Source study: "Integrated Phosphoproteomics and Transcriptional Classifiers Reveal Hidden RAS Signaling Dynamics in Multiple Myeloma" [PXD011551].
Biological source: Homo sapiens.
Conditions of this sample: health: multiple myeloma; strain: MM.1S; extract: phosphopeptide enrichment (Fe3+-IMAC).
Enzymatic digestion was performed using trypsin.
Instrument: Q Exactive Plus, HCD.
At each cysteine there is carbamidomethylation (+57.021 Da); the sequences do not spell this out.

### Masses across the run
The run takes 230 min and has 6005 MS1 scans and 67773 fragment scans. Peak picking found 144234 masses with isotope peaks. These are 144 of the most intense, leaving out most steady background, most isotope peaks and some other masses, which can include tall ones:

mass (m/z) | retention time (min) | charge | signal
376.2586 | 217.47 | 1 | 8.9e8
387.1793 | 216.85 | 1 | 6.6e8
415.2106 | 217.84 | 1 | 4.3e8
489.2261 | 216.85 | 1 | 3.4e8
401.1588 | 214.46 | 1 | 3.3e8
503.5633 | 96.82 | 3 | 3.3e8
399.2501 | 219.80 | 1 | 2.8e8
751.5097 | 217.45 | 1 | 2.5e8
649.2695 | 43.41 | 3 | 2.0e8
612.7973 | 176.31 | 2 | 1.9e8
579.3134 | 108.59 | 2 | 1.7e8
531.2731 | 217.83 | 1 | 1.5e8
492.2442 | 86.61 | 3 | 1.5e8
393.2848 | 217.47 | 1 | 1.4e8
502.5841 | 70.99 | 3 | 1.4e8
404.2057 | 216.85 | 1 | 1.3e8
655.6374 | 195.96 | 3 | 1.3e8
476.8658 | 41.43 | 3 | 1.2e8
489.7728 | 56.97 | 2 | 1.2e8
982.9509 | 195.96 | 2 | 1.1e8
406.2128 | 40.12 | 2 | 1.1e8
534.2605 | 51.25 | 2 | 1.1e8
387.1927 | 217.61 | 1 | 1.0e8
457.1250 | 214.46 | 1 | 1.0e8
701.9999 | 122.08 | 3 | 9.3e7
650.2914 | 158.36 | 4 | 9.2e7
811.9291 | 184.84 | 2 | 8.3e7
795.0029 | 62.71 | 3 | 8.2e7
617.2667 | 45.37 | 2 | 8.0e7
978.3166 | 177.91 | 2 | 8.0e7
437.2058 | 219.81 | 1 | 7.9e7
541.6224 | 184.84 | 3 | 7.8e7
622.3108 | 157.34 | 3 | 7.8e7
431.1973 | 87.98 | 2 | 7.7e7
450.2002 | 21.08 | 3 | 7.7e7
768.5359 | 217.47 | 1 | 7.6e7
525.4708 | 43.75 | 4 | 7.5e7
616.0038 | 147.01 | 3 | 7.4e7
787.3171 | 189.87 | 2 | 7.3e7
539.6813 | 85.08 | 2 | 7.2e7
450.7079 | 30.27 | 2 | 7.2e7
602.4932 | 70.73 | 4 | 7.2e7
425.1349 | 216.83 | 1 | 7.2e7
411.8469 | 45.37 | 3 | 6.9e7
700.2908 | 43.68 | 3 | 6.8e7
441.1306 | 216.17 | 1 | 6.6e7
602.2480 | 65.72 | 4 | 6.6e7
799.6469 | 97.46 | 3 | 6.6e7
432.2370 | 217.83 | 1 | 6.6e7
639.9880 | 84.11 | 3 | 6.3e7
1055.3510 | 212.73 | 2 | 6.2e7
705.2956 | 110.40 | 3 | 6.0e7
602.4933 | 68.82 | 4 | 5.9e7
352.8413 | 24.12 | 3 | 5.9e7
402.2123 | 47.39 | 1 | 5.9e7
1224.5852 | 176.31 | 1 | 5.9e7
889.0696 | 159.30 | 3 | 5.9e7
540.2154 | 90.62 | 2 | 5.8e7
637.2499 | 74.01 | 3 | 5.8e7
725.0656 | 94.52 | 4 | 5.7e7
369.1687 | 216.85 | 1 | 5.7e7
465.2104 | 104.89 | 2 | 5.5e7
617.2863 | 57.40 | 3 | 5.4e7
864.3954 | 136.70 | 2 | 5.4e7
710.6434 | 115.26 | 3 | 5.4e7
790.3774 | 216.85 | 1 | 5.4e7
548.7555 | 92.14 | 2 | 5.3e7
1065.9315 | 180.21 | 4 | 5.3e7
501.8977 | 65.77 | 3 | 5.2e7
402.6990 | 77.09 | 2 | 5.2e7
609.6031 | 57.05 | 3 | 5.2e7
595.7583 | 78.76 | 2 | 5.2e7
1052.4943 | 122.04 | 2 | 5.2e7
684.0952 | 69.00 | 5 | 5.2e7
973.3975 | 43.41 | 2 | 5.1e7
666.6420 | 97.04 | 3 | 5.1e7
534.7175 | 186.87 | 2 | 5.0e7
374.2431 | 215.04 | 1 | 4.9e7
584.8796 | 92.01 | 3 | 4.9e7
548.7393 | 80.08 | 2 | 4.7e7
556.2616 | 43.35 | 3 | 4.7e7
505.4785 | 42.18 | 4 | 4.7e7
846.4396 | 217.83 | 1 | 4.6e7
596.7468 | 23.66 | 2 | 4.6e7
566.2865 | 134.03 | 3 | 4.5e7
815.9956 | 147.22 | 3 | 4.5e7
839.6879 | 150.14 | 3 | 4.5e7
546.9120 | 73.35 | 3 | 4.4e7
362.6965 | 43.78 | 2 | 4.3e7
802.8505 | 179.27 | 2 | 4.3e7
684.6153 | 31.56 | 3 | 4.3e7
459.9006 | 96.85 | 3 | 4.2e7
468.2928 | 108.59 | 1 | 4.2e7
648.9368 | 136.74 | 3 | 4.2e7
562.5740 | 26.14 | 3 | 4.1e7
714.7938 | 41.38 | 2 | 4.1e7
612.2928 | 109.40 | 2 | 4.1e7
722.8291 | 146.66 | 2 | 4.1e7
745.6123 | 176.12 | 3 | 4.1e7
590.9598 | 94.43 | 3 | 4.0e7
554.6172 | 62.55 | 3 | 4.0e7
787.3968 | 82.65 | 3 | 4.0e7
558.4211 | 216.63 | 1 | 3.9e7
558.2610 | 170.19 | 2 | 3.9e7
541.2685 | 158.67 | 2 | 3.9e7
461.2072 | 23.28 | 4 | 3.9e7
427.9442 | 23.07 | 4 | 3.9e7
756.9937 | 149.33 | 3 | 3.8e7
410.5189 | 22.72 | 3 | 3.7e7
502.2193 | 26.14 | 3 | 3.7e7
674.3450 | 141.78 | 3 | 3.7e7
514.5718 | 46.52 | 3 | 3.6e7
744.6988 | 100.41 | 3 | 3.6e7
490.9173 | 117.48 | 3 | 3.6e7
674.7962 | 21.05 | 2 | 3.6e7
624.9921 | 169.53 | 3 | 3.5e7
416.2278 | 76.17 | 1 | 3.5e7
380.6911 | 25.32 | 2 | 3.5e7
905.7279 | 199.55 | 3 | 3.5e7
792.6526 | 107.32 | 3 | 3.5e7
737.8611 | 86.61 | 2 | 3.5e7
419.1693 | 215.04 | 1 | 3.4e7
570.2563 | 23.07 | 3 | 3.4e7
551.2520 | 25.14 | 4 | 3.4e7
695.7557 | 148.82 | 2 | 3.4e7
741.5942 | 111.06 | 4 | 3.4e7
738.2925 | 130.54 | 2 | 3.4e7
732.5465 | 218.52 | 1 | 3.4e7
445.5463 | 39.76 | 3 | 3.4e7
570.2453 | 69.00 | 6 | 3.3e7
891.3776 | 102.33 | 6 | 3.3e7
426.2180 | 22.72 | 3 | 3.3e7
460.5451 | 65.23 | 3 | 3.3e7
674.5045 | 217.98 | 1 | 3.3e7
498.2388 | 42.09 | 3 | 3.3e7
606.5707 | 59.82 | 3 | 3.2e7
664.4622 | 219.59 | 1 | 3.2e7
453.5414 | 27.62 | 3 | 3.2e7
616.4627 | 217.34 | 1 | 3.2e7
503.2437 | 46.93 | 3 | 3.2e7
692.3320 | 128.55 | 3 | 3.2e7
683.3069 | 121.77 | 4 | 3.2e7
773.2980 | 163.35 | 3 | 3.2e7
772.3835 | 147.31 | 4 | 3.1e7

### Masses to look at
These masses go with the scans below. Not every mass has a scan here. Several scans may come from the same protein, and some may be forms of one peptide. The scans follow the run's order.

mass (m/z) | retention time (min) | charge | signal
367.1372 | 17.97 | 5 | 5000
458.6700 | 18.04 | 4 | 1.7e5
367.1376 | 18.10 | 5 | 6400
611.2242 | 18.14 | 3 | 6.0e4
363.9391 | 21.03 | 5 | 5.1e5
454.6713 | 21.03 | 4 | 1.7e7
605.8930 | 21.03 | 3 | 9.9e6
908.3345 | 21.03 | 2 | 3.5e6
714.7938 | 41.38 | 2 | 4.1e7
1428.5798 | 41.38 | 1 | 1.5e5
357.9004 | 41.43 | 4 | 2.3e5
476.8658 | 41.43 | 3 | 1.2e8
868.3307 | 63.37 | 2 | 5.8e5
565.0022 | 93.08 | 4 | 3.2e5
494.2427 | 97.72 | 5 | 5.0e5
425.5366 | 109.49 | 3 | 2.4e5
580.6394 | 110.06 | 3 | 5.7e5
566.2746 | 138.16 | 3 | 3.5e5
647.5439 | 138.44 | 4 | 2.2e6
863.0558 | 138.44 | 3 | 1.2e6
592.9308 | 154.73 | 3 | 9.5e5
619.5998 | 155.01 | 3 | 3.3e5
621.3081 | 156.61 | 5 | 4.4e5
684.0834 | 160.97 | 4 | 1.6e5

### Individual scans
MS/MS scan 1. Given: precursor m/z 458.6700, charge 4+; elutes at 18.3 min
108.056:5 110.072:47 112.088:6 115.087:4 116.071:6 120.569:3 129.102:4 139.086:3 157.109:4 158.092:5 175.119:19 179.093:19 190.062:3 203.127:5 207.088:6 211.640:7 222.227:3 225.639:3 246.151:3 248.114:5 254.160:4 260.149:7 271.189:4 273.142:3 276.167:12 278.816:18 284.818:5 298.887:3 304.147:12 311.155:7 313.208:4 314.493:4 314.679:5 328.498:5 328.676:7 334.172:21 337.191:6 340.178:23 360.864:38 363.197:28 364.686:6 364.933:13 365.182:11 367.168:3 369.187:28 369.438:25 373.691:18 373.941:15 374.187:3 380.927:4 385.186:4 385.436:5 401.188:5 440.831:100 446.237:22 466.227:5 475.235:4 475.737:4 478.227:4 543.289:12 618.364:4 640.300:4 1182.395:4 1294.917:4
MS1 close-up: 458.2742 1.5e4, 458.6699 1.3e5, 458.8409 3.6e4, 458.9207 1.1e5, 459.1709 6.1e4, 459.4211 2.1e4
Candidate: RRHS(+79.97)HS(+79.97)HS(+79.97)PM(+15.99)STR
ID confidence: confident
Interpreted peaks:
imm(H): 110.072
y3: 363.197
y4-CH4SO: 446.237
y1: 175.119
y2: 276.167
y5 2+: 304.147
y5-CH4SO: 543.289
b4-H3PO4 2+: 260.149
b5-H3PO4 2+: 328.676
imm(R-NH3): 112.088
y1-NH3: 158.092
b2 2+: 157.109
b2: 313.208
b3 2+: 225.639

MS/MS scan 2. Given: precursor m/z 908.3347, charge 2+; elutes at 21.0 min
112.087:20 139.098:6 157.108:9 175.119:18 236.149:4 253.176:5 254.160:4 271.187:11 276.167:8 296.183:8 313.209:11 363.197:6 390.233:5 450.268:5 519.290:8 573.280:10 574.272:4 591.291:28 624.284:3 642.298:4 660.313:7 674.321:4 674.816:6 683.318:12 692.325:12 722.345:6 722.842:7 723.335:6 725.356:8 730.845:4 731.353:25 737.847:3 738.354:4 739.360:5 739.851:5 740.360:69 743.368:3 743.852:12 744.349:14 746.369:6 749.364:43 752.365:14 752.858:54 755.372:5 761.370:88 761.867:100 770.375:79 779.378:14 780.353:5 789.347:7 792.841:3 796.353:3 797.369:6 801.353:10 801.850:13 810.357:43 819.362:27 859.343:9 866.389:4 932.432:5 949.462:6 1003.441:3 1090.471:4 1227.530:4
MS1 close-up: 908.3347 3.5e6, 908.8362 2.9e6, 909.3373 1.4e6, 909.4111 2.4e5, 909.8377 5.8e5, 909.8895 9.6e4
Relative to scan 1, this peptide measures about 16.00 Da lighter. Shared peaks include scan 1's b2, y1, y2 and y3.
Candidate: RRHS(+79.97)HS(+79.97)HS(+79.97)PMSTR
ID confidence: probable
Interpreted peaks:
y5: 591.291
imm(R-NH3): 112.087
y1: 175.119
b2: 313.209
y5-H2O: 573.280
parent-H3PO4 2+: 859.343
y1-H2O: 157.108
b4-H3PO4: 519.290
y2: 276.167
b2-NH3: 296.183
y6-H3PO4: 660.313
y7-H3PO4: 797.369
y3: 363.197
b3: 450.268

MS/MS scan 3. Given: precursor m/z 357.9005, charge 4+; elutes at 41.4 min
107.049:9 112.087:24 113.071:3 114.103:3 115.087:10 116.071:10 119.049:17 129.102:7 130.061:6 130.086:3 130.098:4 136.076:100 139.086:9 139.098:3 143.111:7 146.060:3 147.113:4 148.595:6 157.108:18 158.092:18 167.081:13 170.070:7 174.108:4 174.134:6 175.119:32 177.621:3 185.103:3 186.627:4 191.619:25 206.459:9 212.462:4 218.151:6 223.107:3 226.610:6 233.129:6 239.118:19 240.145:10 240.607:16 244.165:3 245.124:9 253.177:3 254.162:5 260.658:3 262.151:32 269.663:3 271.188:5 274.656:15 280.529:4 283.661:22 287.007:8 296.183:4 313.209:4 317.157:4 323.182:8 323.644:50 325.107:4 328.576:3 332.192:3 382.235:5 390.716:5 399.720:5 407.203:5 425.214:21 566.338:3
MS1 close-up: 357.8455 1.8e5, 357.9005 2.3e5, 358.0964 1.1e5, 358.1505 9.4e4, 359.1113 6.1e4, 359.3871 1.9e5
Candidate: RRS(+79.97)PS(+79.97)PYYSR
ID confidence: probable
Other possibilities: RRS(+79.97)PSPY(+79.97)YSR, unlikely
Localization is not certain.
Interpreted peaks for the first candidate:
imm(Y): 136.076
b5-H3PO4 2+: 323.644
y1: 175.119
y2: 262.151
b3-H3PO4 2+: 191.619
imm(R-NH3): 112.087
y3: 425.214
b2 2+: 157.108
y1-NH3: 158.092
b3 2+: 240.607
b4-H3PO4 2+: 240.145
y2-NH3: 245.124
b2-NH3 2+: 148.595
y3-H2O: 407.203
b2-NH3: 296.183
b2: 313.209

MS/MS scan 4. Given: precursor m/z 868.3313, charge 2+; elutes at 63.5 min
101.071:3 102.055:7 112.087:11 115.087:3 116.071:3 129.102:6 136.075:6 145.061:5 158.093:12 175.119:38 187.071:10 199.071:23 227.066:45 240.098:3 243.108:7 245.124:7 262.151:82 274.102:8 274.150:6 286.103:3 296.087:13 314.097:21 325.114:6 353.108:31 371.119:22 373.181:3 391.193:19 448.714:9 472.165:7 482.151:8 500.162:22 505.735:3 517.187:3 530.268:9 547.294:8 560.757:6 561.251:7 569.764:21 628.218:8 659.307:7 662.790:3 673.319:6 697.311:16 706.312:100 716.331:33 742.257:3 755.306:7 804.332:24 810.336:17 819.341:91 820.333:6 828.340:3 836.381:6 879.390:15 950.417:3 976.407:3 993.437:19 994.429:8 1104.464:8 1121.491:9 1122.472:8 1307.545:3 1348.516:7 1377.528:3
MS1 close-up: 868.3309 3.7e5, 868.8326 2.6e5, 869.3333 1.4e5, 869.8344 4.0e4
Candidate: (+42.01)-S(+79.97)DSGEQNYGERESR
ID confidence: possible
Other possibilities: (+42.01)-SDS(+79.97)GEQNYGERESR, possible
Localization is not certain.
Interpreted peaks for the first candidate:
y12 2+: 706.312
parent-H3PO4 2+: 819.341
y2: 262.151
b2-H3PO4: 227.066
y1: 175.119
y6-NH3: 716.331
b4-H3PO4: 371.119
b5-H3PO4: 500.162
b3-H3PO4: 314.097
y9 2+: 569.764
y8-NH3: 993.437
y3: 391.193
y12-H2O 2+: 697.311
y7-NH3: 879.390
y1-NH3: 158.093
imm(R-NH3): 112.087
internal-GE: 187.071
y4-NH3: 530.268
y7 2+: 448.714
y9-NH3: 1121.491
b6-H3PO4: 628.218
y4: 547.294
internal-SGE: 274.102
y2-NH3: 245.124
imm(E): 102.055
y13-NH3 2+: 755.306
y9-NH3 2+: 561.251
internal-QN: 243.108
y5-NH3: 659.307
y9-H2O 2+: 560.757
imm(Y): 136.075
internal-SG: 145.061
imm(Q): 101.071
y11 2+: 662.790
y8 2+: 505.735
b7-H3PO4: 742.257
y3-H2O: 373.181

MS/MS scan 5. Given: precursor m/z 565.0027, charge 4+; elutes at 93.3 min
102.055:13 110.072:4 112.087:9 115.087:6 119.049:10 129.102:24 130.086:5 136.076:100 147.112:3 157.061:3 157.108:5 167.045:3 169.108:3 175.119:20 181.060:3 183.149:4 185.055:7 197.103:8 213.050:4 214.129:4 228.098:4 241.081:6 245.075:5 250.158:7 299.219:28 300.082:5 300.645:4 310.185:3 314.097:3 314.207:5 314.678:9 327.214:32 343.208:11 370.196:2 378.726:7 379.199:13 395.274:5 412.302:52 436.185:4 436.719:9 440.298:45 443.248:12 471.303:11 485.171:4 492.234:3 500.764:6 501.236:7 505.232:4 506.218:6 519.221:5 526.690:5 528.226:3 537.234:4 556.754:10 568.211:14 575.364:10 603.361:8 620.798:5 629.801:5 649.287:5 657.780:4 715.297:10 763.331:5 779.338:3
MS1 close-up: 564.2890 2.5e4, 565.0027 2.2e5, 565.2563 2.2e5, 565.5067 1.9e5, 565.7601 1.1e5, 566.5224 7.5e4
Candidate: none found

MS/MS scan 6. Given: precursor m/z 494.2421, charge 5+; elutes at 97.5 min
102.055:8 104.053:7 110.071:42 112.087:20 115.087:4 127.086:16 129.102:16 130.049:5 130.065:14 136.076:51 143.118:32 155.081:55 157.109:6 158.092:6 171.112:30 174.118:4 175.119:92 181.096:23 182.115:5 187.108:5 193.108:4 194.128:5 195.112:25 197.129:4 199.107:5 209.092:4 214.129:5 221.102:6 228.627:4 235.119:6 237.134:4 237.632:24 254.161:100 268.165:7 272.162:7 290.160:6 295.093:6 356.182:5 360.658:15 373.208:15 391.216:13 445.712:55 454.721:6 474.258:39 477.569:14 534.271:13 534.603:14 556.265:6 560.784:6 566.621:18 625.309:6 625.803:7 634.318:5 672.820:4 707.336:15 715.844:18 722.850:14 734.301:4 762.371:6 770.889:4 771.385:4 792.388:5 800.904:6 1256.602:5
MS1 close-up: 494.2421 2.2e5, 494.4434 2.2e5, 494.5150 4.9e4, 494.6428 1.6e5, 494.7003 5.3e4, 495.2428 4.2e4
Candidate: RPHT(+79.97)PTPGIYMGRPTYGSSRR
ID confidence: probable
Interpreted peaks:
b2: 254.161
y1: 175.119
internal-PG: 155.081
imm(Y): 136.076
imm(H): 110.071
b4-H3PO4: 474.258
internal-GI-CO: 143.118
internal-GI: 171.112
b4-H3PO4 2+: 237.632
internal-PT-H2O: 181.096
imm(R-NH3): 112.087
y15 3+: 566.621
y12 2+: 715.844
internal-PG-CO: 127.086
y12-NH3 2+: 707.336
b3-H2O: 373.208
y14 3+ 13C: 534.603
y12 3+: 477.569
b3: 391.216
y14 3+: 534.271
y11-NH3 2+: 625.803
internal-PGI: 268.165
imm(M): 104.053
y14 2+: 800.904
internal-PH: 235.119
y11-H2O 2+: 625.309
y1-NH3: 158.092
y1-H2O: 157.109
y11 2+: 634.318
y14-NH3 2+: 792.388
internal-PT: 199.107
b3-H2O 2+: 187.108
internal-GR: 214.129
b2-NH3: 237.134

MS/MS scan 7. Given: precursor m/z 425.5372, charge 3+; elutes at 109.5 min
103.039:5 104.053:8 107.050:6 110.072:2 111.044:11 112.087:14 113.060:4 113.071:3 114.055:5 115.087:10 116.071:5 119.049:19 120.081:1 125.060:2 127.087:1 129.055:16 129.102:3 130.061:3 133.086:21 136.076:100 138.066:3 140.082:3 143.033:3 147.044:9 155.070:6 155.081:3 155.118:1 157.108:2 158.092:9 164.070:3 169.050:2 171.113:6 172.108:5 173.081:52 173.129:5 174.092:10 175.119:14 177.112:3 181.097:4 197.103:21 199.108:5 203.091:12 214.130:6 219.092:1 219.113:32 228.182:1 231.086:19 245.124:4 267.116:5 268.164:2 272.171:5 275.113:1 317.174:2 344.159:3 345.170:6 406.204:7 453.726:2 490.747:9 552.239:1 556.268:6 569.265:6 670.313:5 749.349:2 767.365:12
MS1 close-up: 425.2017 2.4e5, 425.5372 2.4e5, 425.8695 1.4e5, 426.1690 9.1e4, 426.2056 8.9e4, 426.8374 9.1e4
Candidate: YMGRPTYGSSR
ID confidence: confident
Interpreted peaks:
imm(Y): 136.076
y1: 175.119
imm(R-NH3): 112.087
y7: 767.365
y9 2+: 490.747
y1-NH3: 158.092
imm(M): 104.053
y4: 406.204
y10 2+: 556.268
y5: 569.265
internal-MGR: 345.170
y6: 670.313
a2: 267.116
y2-NH3: 245.124
y1-H2O: 157.108
y7-H2O: 749.349
y8-NH3 2+: 453.726
y5-NH3: 552.239

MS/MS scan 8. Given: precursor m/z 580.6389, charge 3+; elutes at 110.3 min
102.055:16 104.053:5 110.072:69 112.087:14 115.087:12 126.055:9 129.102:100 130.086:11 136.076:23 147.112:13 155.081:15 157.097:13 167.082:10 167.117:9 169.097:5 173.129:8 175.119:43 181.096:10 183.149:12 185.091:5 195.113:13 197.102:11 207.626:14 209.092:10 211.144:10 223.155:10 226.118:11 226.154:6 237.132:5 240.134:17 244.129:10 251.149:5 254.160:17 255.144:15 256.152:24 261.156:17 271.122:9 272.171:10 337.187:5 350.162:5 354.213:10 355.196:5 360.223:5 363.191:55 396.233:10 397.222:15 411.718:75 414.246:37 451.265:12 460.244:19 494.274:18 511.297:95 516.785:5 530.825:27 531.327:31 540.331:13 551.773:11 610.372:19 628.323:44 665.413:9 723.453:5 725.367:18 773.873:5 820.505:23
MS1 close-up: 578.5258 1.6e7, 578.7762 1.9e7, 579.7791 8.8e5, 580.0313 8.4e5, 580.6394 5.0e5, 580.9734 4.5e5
Candidate: MRKET(+79.97)PPPLVPPAAR
ID confidence: confident
Interpreted peaks:
y5: 511.297
b7-H3PO4 2+: 411.718
b6-H3PO4 2+: 363.191
b5-H3PO4: 628.323
y1: 175.119
y4: 414.246
y5 2+: 256.152
y8: 820.505
y6: 610.372
b8-H3PO4 2+: 460.244
b6-H3PO4: 725.367
y5-NH3: 494.274
internal-PAA: 240.134
imm(E): 102.055
y4-NH3: 397.222
imm(R-NH3): 112.087
y4 2+: 207.626
internal-PP: 195.113
internal-PL-CO: 183.149
y4-H2O: 396.233
internal-PL: 211.144
internal-PP-CO: 167.117
b2-NH3: 271.122
internal-PA: 169.097
b9-H3PO4 2+: 516.785
imm(M): 104.053
y7: 723.453
internal-PPAA: 337.187

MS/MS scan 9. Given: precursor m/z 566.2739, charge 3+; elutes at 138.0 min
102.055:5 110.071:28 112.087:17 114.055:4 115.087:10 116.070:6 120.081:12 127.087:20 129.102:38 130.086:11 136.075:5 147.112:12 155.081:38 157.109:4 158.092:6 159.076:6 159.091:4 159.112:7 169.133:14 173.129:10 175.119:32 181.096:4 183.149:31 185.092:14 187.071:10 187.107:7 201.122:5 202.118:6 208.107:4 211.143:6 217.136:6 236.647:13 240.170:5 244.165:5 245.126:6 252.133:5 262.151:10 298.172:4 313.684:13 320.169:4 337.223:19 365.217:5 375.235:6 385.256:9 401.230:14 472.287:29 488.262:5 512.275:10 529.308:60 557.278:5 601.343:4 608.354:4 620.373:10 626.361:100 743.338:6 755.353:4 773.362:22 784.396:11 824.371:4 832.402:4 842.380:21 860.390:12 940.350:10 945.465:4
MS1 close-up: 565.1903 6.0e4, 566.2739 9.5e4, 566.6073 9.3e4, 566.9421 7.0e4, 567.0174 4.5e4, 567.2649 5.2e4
Candidate: LMRSS(+79.97)TDSLPGPISR
ID confidence: possible
Other possibilities: LMRSST(+79.97)DSLPGPISR, unlikely; LMRS(+79.97)STDSLPGPISR, unlikely
Localization is not certain.
Interpreted peaks for the first candidate:
y6: 626.361
y5: 529.308
internal-PG: 155.081
y1: 175.119
internal-LP-CO: 183.149
y4: 472.287
b7-H3PO4: 773.362
internal-PG-CO: 127.087
imm(R-NH3): 112.087
b3: 401.230
y4 2+: 236.647
y6 2+: 313.684
b8-H3PO4: 860.390
y2: 262.151
b8-H2O: 940.350
y2-NH3: 245.126
a2: 217.136
y1-NH3: 158.092
internal-LP: 211.143
y3: 375.235
internal-PGP: 252.133
b3 2+: 201.122
internal-LPGP: 365.217
b4: 488.262
y1-H2O: 157.109
y6-H2O: 608.354

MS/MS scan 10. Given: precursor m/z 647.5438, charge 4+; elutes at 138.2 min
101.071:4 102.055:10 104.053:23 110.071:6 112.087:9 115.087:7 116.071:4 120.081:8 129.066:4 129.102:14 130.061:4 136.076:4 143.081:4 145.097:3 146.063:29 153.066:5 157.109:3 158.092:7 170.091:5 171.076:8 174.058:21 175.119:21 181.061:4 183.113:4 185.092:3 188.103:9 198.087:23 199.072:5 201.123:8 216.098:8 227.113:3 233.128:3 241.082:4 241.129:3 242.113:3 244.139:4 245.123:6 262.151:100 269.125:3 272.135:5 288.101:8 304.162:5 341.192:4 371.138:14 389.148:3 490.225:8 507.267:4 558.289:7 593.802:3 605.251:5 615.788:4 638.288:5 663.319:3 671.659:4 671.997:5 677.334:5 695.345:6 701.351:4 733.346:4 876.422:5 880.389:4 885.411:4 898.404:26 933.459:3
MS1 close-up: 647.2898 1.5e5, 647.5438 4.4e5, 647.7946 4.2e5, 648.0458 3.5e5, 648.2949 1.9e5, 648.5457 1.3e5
Candidate: (+42.01)-MNTAPSRPS(+79.97)PTRRDPYGFGDSR
ID confidence: possible
Other possibilities: (+42.01)-MNTAPS(+79.97)RPSPTRRDPYGFGDSR, unlikely; (+42.01)-MNTAPSRPSPT(+79.97)RRDPYGFGDSR, unlikely
Localization is not certain.
Interpreted peaks for the first candidate:
y2: 262.151
a1: 146.063
y8: 898.404
imm(M): 104.053
internal-NT-H2O: 198.087
y1: 175.119
b1: 174.058
b3-H2O: 371.138
internal-NT-CO: 188.103
imm(R-NH3): 112.087
internal-NT: 216.098
imm(F): 120.081
b2: 288.101
y1-NH3: 158.092
y2-NH3: 245.123
y6: 638.288
internal-RD: 272.135
internal-PSR: 341.192
b8-NH3: 880.389
imm(Y): 136.076
y2-H2O: 244.139
b3: 389.148
y1-H2O: 157.109
y11 2+: 663.319
internal-PS: 185.092

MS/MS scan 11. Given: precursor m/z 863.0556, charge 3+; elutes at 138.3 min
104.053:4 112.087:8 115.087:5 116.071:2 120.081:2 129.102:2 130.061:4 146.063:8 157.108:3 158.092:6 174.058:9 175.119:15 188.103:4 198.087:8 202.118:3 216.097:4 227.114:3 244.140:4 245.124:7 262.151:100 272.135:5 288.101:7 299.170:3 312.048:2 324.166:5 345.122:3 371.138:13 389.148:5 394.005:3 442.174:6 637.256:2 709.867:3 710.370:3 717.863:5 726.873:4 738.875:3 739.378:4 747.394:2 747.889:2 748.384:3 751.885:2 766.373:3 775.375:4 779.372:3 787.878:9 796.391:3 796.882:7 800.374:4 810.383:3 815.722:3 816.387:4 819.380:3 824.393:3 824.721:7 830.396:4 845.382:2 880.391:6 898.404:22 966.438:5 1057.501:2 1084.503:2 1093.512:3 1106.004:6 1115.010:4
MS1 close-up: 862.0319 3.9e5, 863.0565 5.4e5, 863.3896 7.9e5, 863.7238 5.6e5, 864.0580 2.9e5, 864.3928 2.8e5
Candidate: (+42.01)-MNTAPSRPS(+79.97)PTRRDPYGFGDSR
ID confidence: probable
Other possibilities: (+42.01)-MNTAPSRPSPT(+79.97)RRDPYGFGDSR, unlikely
Localization is not certain.
Interpreted peaks for the first candidate:
y2: 262.151
y8: 898.404
y1: 175.119
b3-H2O: 371.138
b1: 174.058
internal-NT-H2O: 198.087
imm(R-NH3): 112.087
a1: 146.063
y14-H3PO4 2+: 796.882
b2: 288.101
y2-NH3: 245.124
y1-NH3: 158.092
b8-NH3: 880.391
b4-H2O: 442.174
b3: 389.148
internal-RD: 272.135
b9-H3PO4: 966.438
y2-H2O: 244.140
imm(M): 104.053
b7: 800.374
parent-H3PO4 3+: 830.396
b13-H3PO4 2+ 13C: 739.378
internal-NT-CO: 188.103
internal-NT: 216.097
b13-H3PO4 2+: 738.875
y1-H2O: 157.108
b14-H3PO4 2+: 796.391
imm(F): 120.081
b14 2+: 845.382

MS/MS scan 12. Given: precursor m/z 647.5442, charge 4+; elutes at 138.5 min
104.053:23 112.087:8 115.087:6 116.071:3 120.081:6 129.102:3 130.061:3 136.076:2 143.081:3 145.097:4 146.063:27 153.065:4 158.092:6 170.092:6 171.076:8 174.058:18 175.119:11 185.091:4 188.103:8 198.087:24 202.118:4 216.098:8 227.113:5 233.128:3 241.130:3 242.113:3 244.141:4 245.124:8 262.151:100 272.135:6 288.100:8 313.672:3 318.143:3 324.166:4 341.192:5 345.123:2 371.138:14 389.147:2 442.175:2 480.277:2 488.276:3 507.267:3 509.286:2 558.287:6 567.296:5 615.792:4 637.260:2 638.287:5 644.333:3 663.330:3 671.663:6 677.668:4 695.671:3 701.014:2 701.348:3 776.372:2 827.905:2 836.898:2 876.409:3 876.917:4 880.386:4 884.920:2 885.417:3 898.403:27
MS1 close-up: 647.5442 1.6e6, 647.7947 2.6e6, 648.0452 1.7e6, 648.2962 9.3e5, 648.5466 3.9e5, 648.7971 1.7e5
Same neutral mass as scan 11, in a different charge state and at about the same time. Recurring here: that scan's b1, b2, b3, y1, y2 and y8.
Candidate: (+42.01)-MNTAPSRPS(+79.97)PTRRDPYGFGDSR
ID confidence: possible
Other possibilities: (+42.01)-MNTAPS(+79.97)RPSPTRRDPYGFGDSR, unlikely; (+42.01)-MNTAPSRPSPT(+79.97)RRDPYGFGDSR, unlikely
Localization is not certain.
Interpreted peaks for the first candidate:
y2: 262.151
a1: 146.063
y8: 898.403
internal-NT-H2O: 198.087
imm(M): 104.053
b1: 174.058
b3-H2O: 371.138
y1: 175.119
imm(R-NH3): 112.087
internal-NT: 216.098
b2: 288.100
internal-NT-CO: 188.103
y2-NH3: 245.124
imm(F): 120.081
internal-RD: 272.135
y1-NH3: 158.092
internal-PSR: 341.192
y6: 638.287
y2-H2O: 244.141
internal-PS: 185.091
internal-PYG: 318.143
imm(Y): 136.076
b3: 389.147
internal-PYGFGD: 637.260
b4-H2O: 442.175

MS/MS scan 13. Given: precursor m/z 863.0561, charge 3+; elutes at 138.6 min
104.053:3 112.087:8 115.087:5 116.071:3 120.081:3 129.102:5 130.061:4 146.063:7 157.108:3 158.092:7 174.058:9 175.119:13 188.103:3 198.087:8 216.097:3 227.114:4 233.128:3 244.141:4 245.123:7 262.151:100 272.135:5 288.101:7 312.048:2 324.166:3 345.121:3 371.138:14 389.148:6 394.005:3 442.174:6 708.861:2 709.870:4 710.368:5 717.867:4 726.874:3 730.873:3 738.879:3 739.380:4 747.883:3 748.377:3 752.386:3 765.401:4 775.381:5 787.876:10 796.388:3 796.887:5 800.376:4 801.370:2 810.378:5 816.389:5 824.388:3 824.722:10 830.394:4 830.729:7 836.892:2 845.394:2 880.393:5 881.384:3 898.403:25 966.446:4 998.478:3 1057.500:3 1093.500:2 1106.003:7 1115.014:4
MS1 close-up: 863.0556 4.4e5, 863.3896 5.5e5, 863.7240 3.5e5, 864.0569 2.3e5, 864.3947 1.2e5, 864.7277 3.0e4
Same precursor as scan 11 and at about the same time. Recurring here: scan 11's b1, b2, b3, b7, y1, y2 and y8.
Candidate: (+42.01)-MNTAPSRPS(+79.97)PTRRDPYGFGDSR
ID confidence: probable
Other possibilities: (+42.01)-MNTAPSRPSPT(+79.97)RRDPYGFGDSR, unlikely
Localization is not certain.
Interpreted peaks for the first candidate:
y2: 262.151
y8: 898.403
b3-H2O: 371.138
y1: 175.119
b1: 174.058
internal-NT-H2O: 198.087
imm(R-NH3): 112.087
b2: 288.101
y2-NH3: 245.123
a1: 146.063
parent-H3PO4 3+ 13C: 830.729
y1-NH3: 158.092
b4-H2O: 442.174
b3: 389.148
b8-NH3: 880.393
y14-H3PO4 2+: 796.887
internal-RD: 272.135
parent-H3PO4 3+: 830.394
b7: 800.376
b9-H3PO4: 966.446
b13-H3PO4 2+ 13C: 739.380
y2-H2O: 244.141
y8-NH3: 881.384
imm(M): 104.053
internal-NT: 216.097
y1-H2O: 157.108
internal-NT-CO: 188.103
b14-H3PO4 2+: 796.388
imm(F): 120.081
b13-H3PO4 2+: 738.879

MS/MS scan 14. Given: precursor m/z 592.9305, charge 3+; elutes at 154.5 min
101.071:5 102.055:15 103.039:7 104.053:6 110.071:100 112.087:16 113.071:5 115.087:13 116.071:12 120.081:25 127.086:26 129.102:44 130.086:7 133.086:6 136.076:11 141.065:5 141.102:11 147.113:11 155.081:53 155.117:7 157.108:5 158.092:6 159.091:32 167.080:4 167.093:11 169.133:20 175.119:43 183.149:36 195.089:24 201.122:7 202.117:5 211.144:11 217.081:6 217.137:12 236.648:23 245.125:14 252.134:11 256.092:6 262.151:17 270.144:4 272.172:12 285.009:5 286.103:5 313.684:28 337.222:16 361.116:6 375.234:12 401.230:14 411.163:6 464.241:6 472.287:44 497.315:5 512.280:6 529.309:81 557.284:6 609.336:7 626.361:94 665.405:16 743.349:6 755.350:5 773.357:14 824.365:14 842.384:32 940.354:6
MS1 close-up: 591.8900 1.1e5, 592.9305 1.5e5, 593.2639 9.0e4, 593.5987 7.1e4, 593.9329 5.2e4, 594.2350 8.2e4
Candidate: LMRSS(+79.97)TDS(+79.97)LPGPISR
ID confidence: unlikely
Other possibilities: LMRS(+79.97)STDS(+79.97)LPGPISR, unlikely; LMRSST(+79.97)DS(+79.97)LPGPISR, unlikely
Localization is not certain.
Interpreted peaks for the first candidate:
y6: 626.361
y5: 529.309
y4: 472.287
y1: 175.119
y6 2+: 313.684
y4 2+: 236.648
y2: 262.151
imm(R-NH3): 112.087
b7-H3PO4: 773.357
b3: 401.230
y2-NH3: 245.125
a2: 217.137
y3: 375.234
internal-PGP: 252.134
b3 2+: 201.122
y6-NH3: 609.336
b8-H3PO4: 940.354
b5-H3PO4: 557.284
imm(M): 104.053
y1-NH3: 158.092
y5-NH3: 512.280
y1-H2O: 157.108

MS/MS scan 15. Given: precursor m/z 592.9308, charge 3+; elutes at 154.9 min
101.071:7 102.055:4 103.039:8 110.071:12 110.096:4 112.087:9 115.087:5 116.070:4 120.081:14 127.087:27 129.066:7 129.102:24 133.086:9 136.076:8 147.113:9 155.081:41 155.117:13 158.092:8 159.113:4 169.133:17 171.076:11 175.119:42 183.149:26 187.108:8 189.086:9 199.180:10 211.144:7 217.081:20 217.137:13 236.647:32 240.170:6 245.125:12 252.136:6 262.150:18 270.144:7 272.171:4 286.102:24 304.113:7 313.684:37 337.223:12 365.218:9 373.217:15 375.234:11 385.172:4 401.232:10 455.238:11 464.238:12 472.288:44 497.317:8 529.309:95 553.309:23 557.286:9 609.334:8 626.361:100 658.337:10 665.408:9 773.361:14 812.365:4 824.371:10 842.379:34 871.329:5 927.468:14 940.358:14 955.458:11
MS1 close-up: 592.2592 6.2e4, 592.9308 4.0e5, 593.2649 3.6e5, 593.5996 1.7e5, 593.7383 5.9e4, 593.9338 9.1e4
Candidate: LMRSS(+79.97)TDS(+79.97)LPGPISR
ID confidence: possible
Other possibilities: LMRS(+79.97)STDS(+79.97)LPGPISR, unlikely; LMRSST(+79.97)DS(+79.97)LPGPISR, unlikely
Localization is not certain.
Interpreted peaks for the first candidate:
y6: 626.361
y5: 529.309
y4: 472.288
y1: 175.119
internal-PG: 155.081
y6 2+: 313.684
y4 2+: 236.647
internal-PG-CO: 127.087
internal-LP-CO: 183.149
internal-TD: 217.081
y2: 262.150
b8-H3PO4: 940.358
b7-H3PO4: 773.361
a2: 217.137
y2-NH3: 245.125
y3: 375.234
b3: 401.232
b6-H3PO4: 658.337
imm(R-NH3): 112.087
internal-TD-CO: 189.086
b5-H3PO4: 557.286
internal-LPGP: 365.218
y6-NH3: 609.334
y1-NH3: 158.092
internal-LP: 211.144
internal-PGP: 252.136
b7: 871.329

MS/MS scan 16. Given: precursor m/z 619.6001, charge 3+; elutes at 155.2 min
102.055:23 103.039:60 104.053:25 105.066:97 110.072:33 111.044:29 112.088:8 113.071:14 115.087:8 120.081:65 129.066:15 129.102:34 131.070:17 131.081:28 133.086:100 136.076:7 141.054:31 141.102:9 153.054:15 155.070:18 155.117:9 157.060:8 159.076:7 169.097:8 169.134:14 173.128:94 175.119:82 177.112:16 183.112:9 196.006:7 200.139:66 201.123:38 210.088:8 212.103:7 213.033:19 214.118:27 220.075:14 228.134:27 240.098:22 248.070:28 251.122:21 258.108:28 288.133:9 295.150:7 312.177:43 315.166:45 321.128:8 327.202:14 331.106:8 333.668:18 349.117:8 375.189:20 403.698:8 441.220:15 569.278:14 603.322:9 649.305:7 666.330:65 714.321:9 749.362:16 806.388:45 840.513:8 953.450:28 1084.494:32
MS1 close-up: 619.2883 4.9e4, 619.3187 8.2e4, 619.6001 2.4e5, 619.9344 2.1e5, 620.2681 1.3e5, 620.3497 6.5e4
Candidate: SCTVNIMFGT(+79.97)PQEHR
ID confidence: confident
Interpreted peaks:
y1: 175.119
imm(F): 120.081
y5: 666.330
y7-H3PO4: 806.388
internal-TVN: 315.166
y2: 312.177
imm(H): 110.072
y9-H3PO4: 1084.494
b2: 248.070
y8-H3PO4: 953.450
imm(M): 104.053
imm(E): 102.055
y6-H3PO4 2+: 375.189
y5 2+: 333.668
y6-H3PO4: 749.362
y3: 441.220
y4: 569.278
internal-VNI: 327.202
a2: 220.075
b3: 349.117
y7-H3PO4 2+: 403.698
imm(R-NH3): 112.088
b3-H2O: 331.106
y5-NH3: 649.305
y2-NH3: 295.150

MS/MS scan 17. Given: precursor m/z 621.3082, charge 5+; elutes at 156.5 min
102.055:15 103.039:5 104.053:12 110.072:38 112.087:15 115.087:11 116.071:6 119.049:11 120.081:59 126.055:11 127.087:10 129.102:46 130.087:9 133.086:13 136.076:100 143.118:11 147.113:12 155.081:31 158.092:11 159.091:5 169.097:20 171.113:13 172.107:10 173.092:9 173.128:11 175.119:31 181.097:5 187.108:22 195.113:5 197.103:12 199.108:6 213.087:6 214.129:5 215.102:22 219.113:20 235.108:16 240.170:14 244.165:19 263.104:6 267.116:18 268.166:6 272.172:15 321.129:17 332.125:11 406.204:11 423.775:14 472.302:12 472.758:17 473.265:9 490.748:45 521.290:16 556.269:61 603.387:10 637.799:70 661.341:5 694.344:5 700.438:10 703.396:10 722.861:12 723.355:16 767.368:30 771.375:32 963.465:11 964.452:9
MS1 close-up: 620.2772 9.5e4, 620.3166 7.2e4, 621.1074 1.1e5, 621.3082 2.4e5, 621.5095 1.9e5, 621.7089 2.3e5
Candidate: VDFSITKRPHT(+79.97)PTPGIYMGRPTYGSSR selected as M+1
ID confidence: possible
Other possibilities: VDFS(+79.97)ITKRPHTPTPGIYMGRPTYGSSR selected as M+1, unlikely; VDFSITKRPHTPT(+79.97)PGIYMGRPTYGSSR selected as M+1, unlikely; VDFSIT(+79.97)KRPHTPTPGIYMGRPTYGSSR selected as M+1, unlikely
Localization is not certain.
Interpreted peaks for the first candidate:
imm(Y): 136.076
y11 2+: 637.799
y10 2+: 556.269
imm(F): 120.081
y9 2+: 490.748
imm(H): 110.072
y14 2+: 771.375
y1: 175.119
internal-PG: 155.081
y7: 767.368
a2: 187.108
b2: 215.102
internal-FS: 235.108
imm(R-NH3): 112.087
internal-GI: 171.113
imm(M): 104.053
y1-NH3: 158.092
y4: 406.204
y9-NH3: 963.465
internal-GI-CO: 143.118
internal-PG-CO: 127.087
internal-PT: 199.108
internal-PGI: 268.166
internal-DF: 263.104
internal-GR: 214.129
internal-PT-H2O: 181.097
y12 2+: 694.344

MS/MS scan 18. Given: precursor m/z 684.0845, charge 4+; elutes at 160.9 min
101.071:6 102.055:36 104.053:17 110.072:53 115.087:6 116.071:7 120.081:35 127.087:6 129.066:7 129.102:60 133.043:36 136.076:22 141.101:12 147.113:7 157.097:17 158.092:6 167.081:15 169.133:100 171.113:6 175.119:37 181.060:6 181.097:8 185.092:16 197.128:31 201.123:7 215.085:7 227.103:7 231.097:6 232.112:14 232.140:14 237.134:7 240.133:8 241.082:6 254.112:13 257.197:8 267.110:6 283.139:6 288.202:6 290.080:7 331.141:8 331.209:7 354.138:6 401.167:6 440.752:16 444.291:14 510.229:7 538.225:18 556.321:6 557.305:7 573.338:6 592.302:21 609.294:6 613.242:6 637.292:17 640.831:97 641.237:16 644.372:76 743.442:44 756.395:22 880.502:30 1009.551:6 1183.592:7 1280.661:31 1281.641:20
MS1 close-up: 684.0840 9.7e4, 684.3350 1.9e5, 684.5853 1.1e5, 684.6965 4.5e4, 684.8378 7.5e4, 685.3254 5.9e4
Candidate: KKS(+79.97)VNMTECVPVPSSEHVAEIVGR
ID confidence: likely
Other possibilities: KKSVNMT(+79.97)ECVPVPSSEHVAEIVGR, unlikely
Localization is not certain.
Interpreted peaks for the first candidate:
internal-VP-CO: 169.133
y12 2+: 640.831
y6: 644.372
b2 2+: 129.102
imm(H): 110.072
y7: 743.442
y1: 175.119
imm(E): 102.055
imm(C(cam)): 133.043
internal-VP: 197.128
y12: 1280.661
y8: 880.502
y11 2+: 592.302
internal-PSSEH: 538.225
internal-PSSEHV: 637.292
imm(M): 104.053
internal-VG: 157.097
y8 2+: 440.752
internal-PS: 185.092
internal-PS-H2O: 167.081
y2: 232.140
y4: 444.291
b2: 257.197
y3: 331.209
y11: 1183.592
internal-EC: 290.080
internal-HV: 237.134
y5: 573.338
internal-SEH: 354.138
internal-PSSE: 401.167
internal-TE: 231.097
y9: 1009.551
y1-NH3: 158.092
internal-EH: 267.110
internal-VA: 171.113

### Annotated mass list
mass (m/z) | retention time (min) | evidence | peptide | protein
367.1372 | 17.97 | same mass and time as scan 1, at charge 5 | RRHS(+79.97)HS(+79.97)HS(+79.97)PM(+15.99)STR | TRA2B
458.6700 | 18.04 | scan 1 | RRHS(+79.97)HS(+79.97)HS(+79.97)PM(+15.99)STR | TRA2B
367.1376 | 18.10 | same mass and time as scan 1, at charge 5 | RRHS(+79.97)HS(+79.97)HS(+79.97)PM(+15.99)STR | TRA2B
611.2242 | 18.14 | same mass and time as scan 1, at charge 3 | RRHS(+79.97)HS(+79.97)HS(+79.97)PM(+15.99)STR | TRA2B
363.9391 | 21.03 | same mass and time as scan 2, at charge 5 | RRHS(+79.97)HS(+79.97)HS(+79.97)PMSTR | TRA2B
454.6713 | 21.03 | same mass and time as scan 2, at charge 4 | RRHS(+79.97)HS(+79.97)HS(+79.97)PMSTR | TRA2B
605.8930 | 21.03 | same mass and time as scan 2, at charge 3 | RRHS(+79.97)HS(+79.97)HS(+79.97)PMSTR | TRA2B
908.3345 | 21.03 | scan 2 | RRHS(+79.97)HS(+79.97)HS(+79.97)PMSTR | TRA2B
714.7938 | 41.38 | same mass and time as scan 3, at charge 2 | RRS(+79.97)PS(+79.97)PYYSR (site uncertain) | TRA2B (or a close relative)
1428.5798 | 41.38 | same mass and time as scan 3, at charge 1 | RRS(+79.97)PS(+79.97)PYYSR (site uncertain) | TRA2B (or a close relative)
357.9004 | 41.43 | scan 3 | RRS(+79.97)PS(+79.97)PYYSR (site uncertain) | TRA2B (or a close relative)
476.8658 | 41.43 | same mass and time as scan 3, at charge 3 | RRS(+79.97)PS(+79.97)PYYSR (site uncertain) | TRA2B (or a close relative)
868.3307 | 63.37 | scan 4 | (+42.01)-S(+79.97)DSGEQNYGERESR (site uncertain) | TRA2B
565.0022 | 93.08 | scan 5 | unassigned | -
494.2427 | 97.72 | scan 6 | RPHT(+79.97)PTPGIYMGRPTYGSSRR | TRA2B
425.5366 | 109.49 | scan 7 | YMGRPTYGSSR | TRA2B
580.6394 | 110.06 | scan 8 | MRKET(+79.97)PPPLVPPAAR | WDR77
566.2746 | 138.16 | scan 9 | LMRSS(+79.97)TDSLPGPISR (site uncertain) | NCOA5
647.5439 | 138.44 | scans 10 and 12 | (+42.01)-MNTAPSRPS(+79.97)PTRRDPYGFGDSR (site uncertain) | NCOA5
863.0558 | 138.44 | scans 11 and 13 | (+42.01)-MNTAPSRPS(+79.97)PTRRDPYGFGDSR (site uncertain) | NCOA5
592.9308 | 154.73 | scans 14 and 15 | LMRSS(+79.97)TDS(+79.97)LPGPISR (site uncertain) | NCOA5
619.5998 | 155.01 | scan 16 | SCTVNIMFGT(+79.97)PQEHR | NCOA5
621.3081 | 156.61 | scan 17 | VDFSITKRPHT(+79.97)PTPGIYMGRPTYGSSR selected as M+1 (site uncertain) | TRA2B
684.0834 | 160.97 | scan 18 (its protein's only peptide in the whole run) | KKS(+79.97)VNMTECVPVPSSEHVAEIVGR (site uncertain) | MEX3D (or a close relative) (rests on one peptide)

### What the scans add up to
- Scans 1, 2, 3, 4, 6, 7 and 17: 6 peptides of Transformer-2 protein homolog beta (TRA2B, P62995). These scans cover residues 2-15, 92-104, 191-218 and 262-271 of its 288 residues. 1 of the peptides could also come from a close relative.
- Scans 9, 10, 11, 12, 13, 14, 15 and 16: 3 peptides of Nuclear receptor coactivator 5 (NCOA5, Q9HCD5). These scans cover residues 1-22, 265-279 and 374-388 of its 579 residues.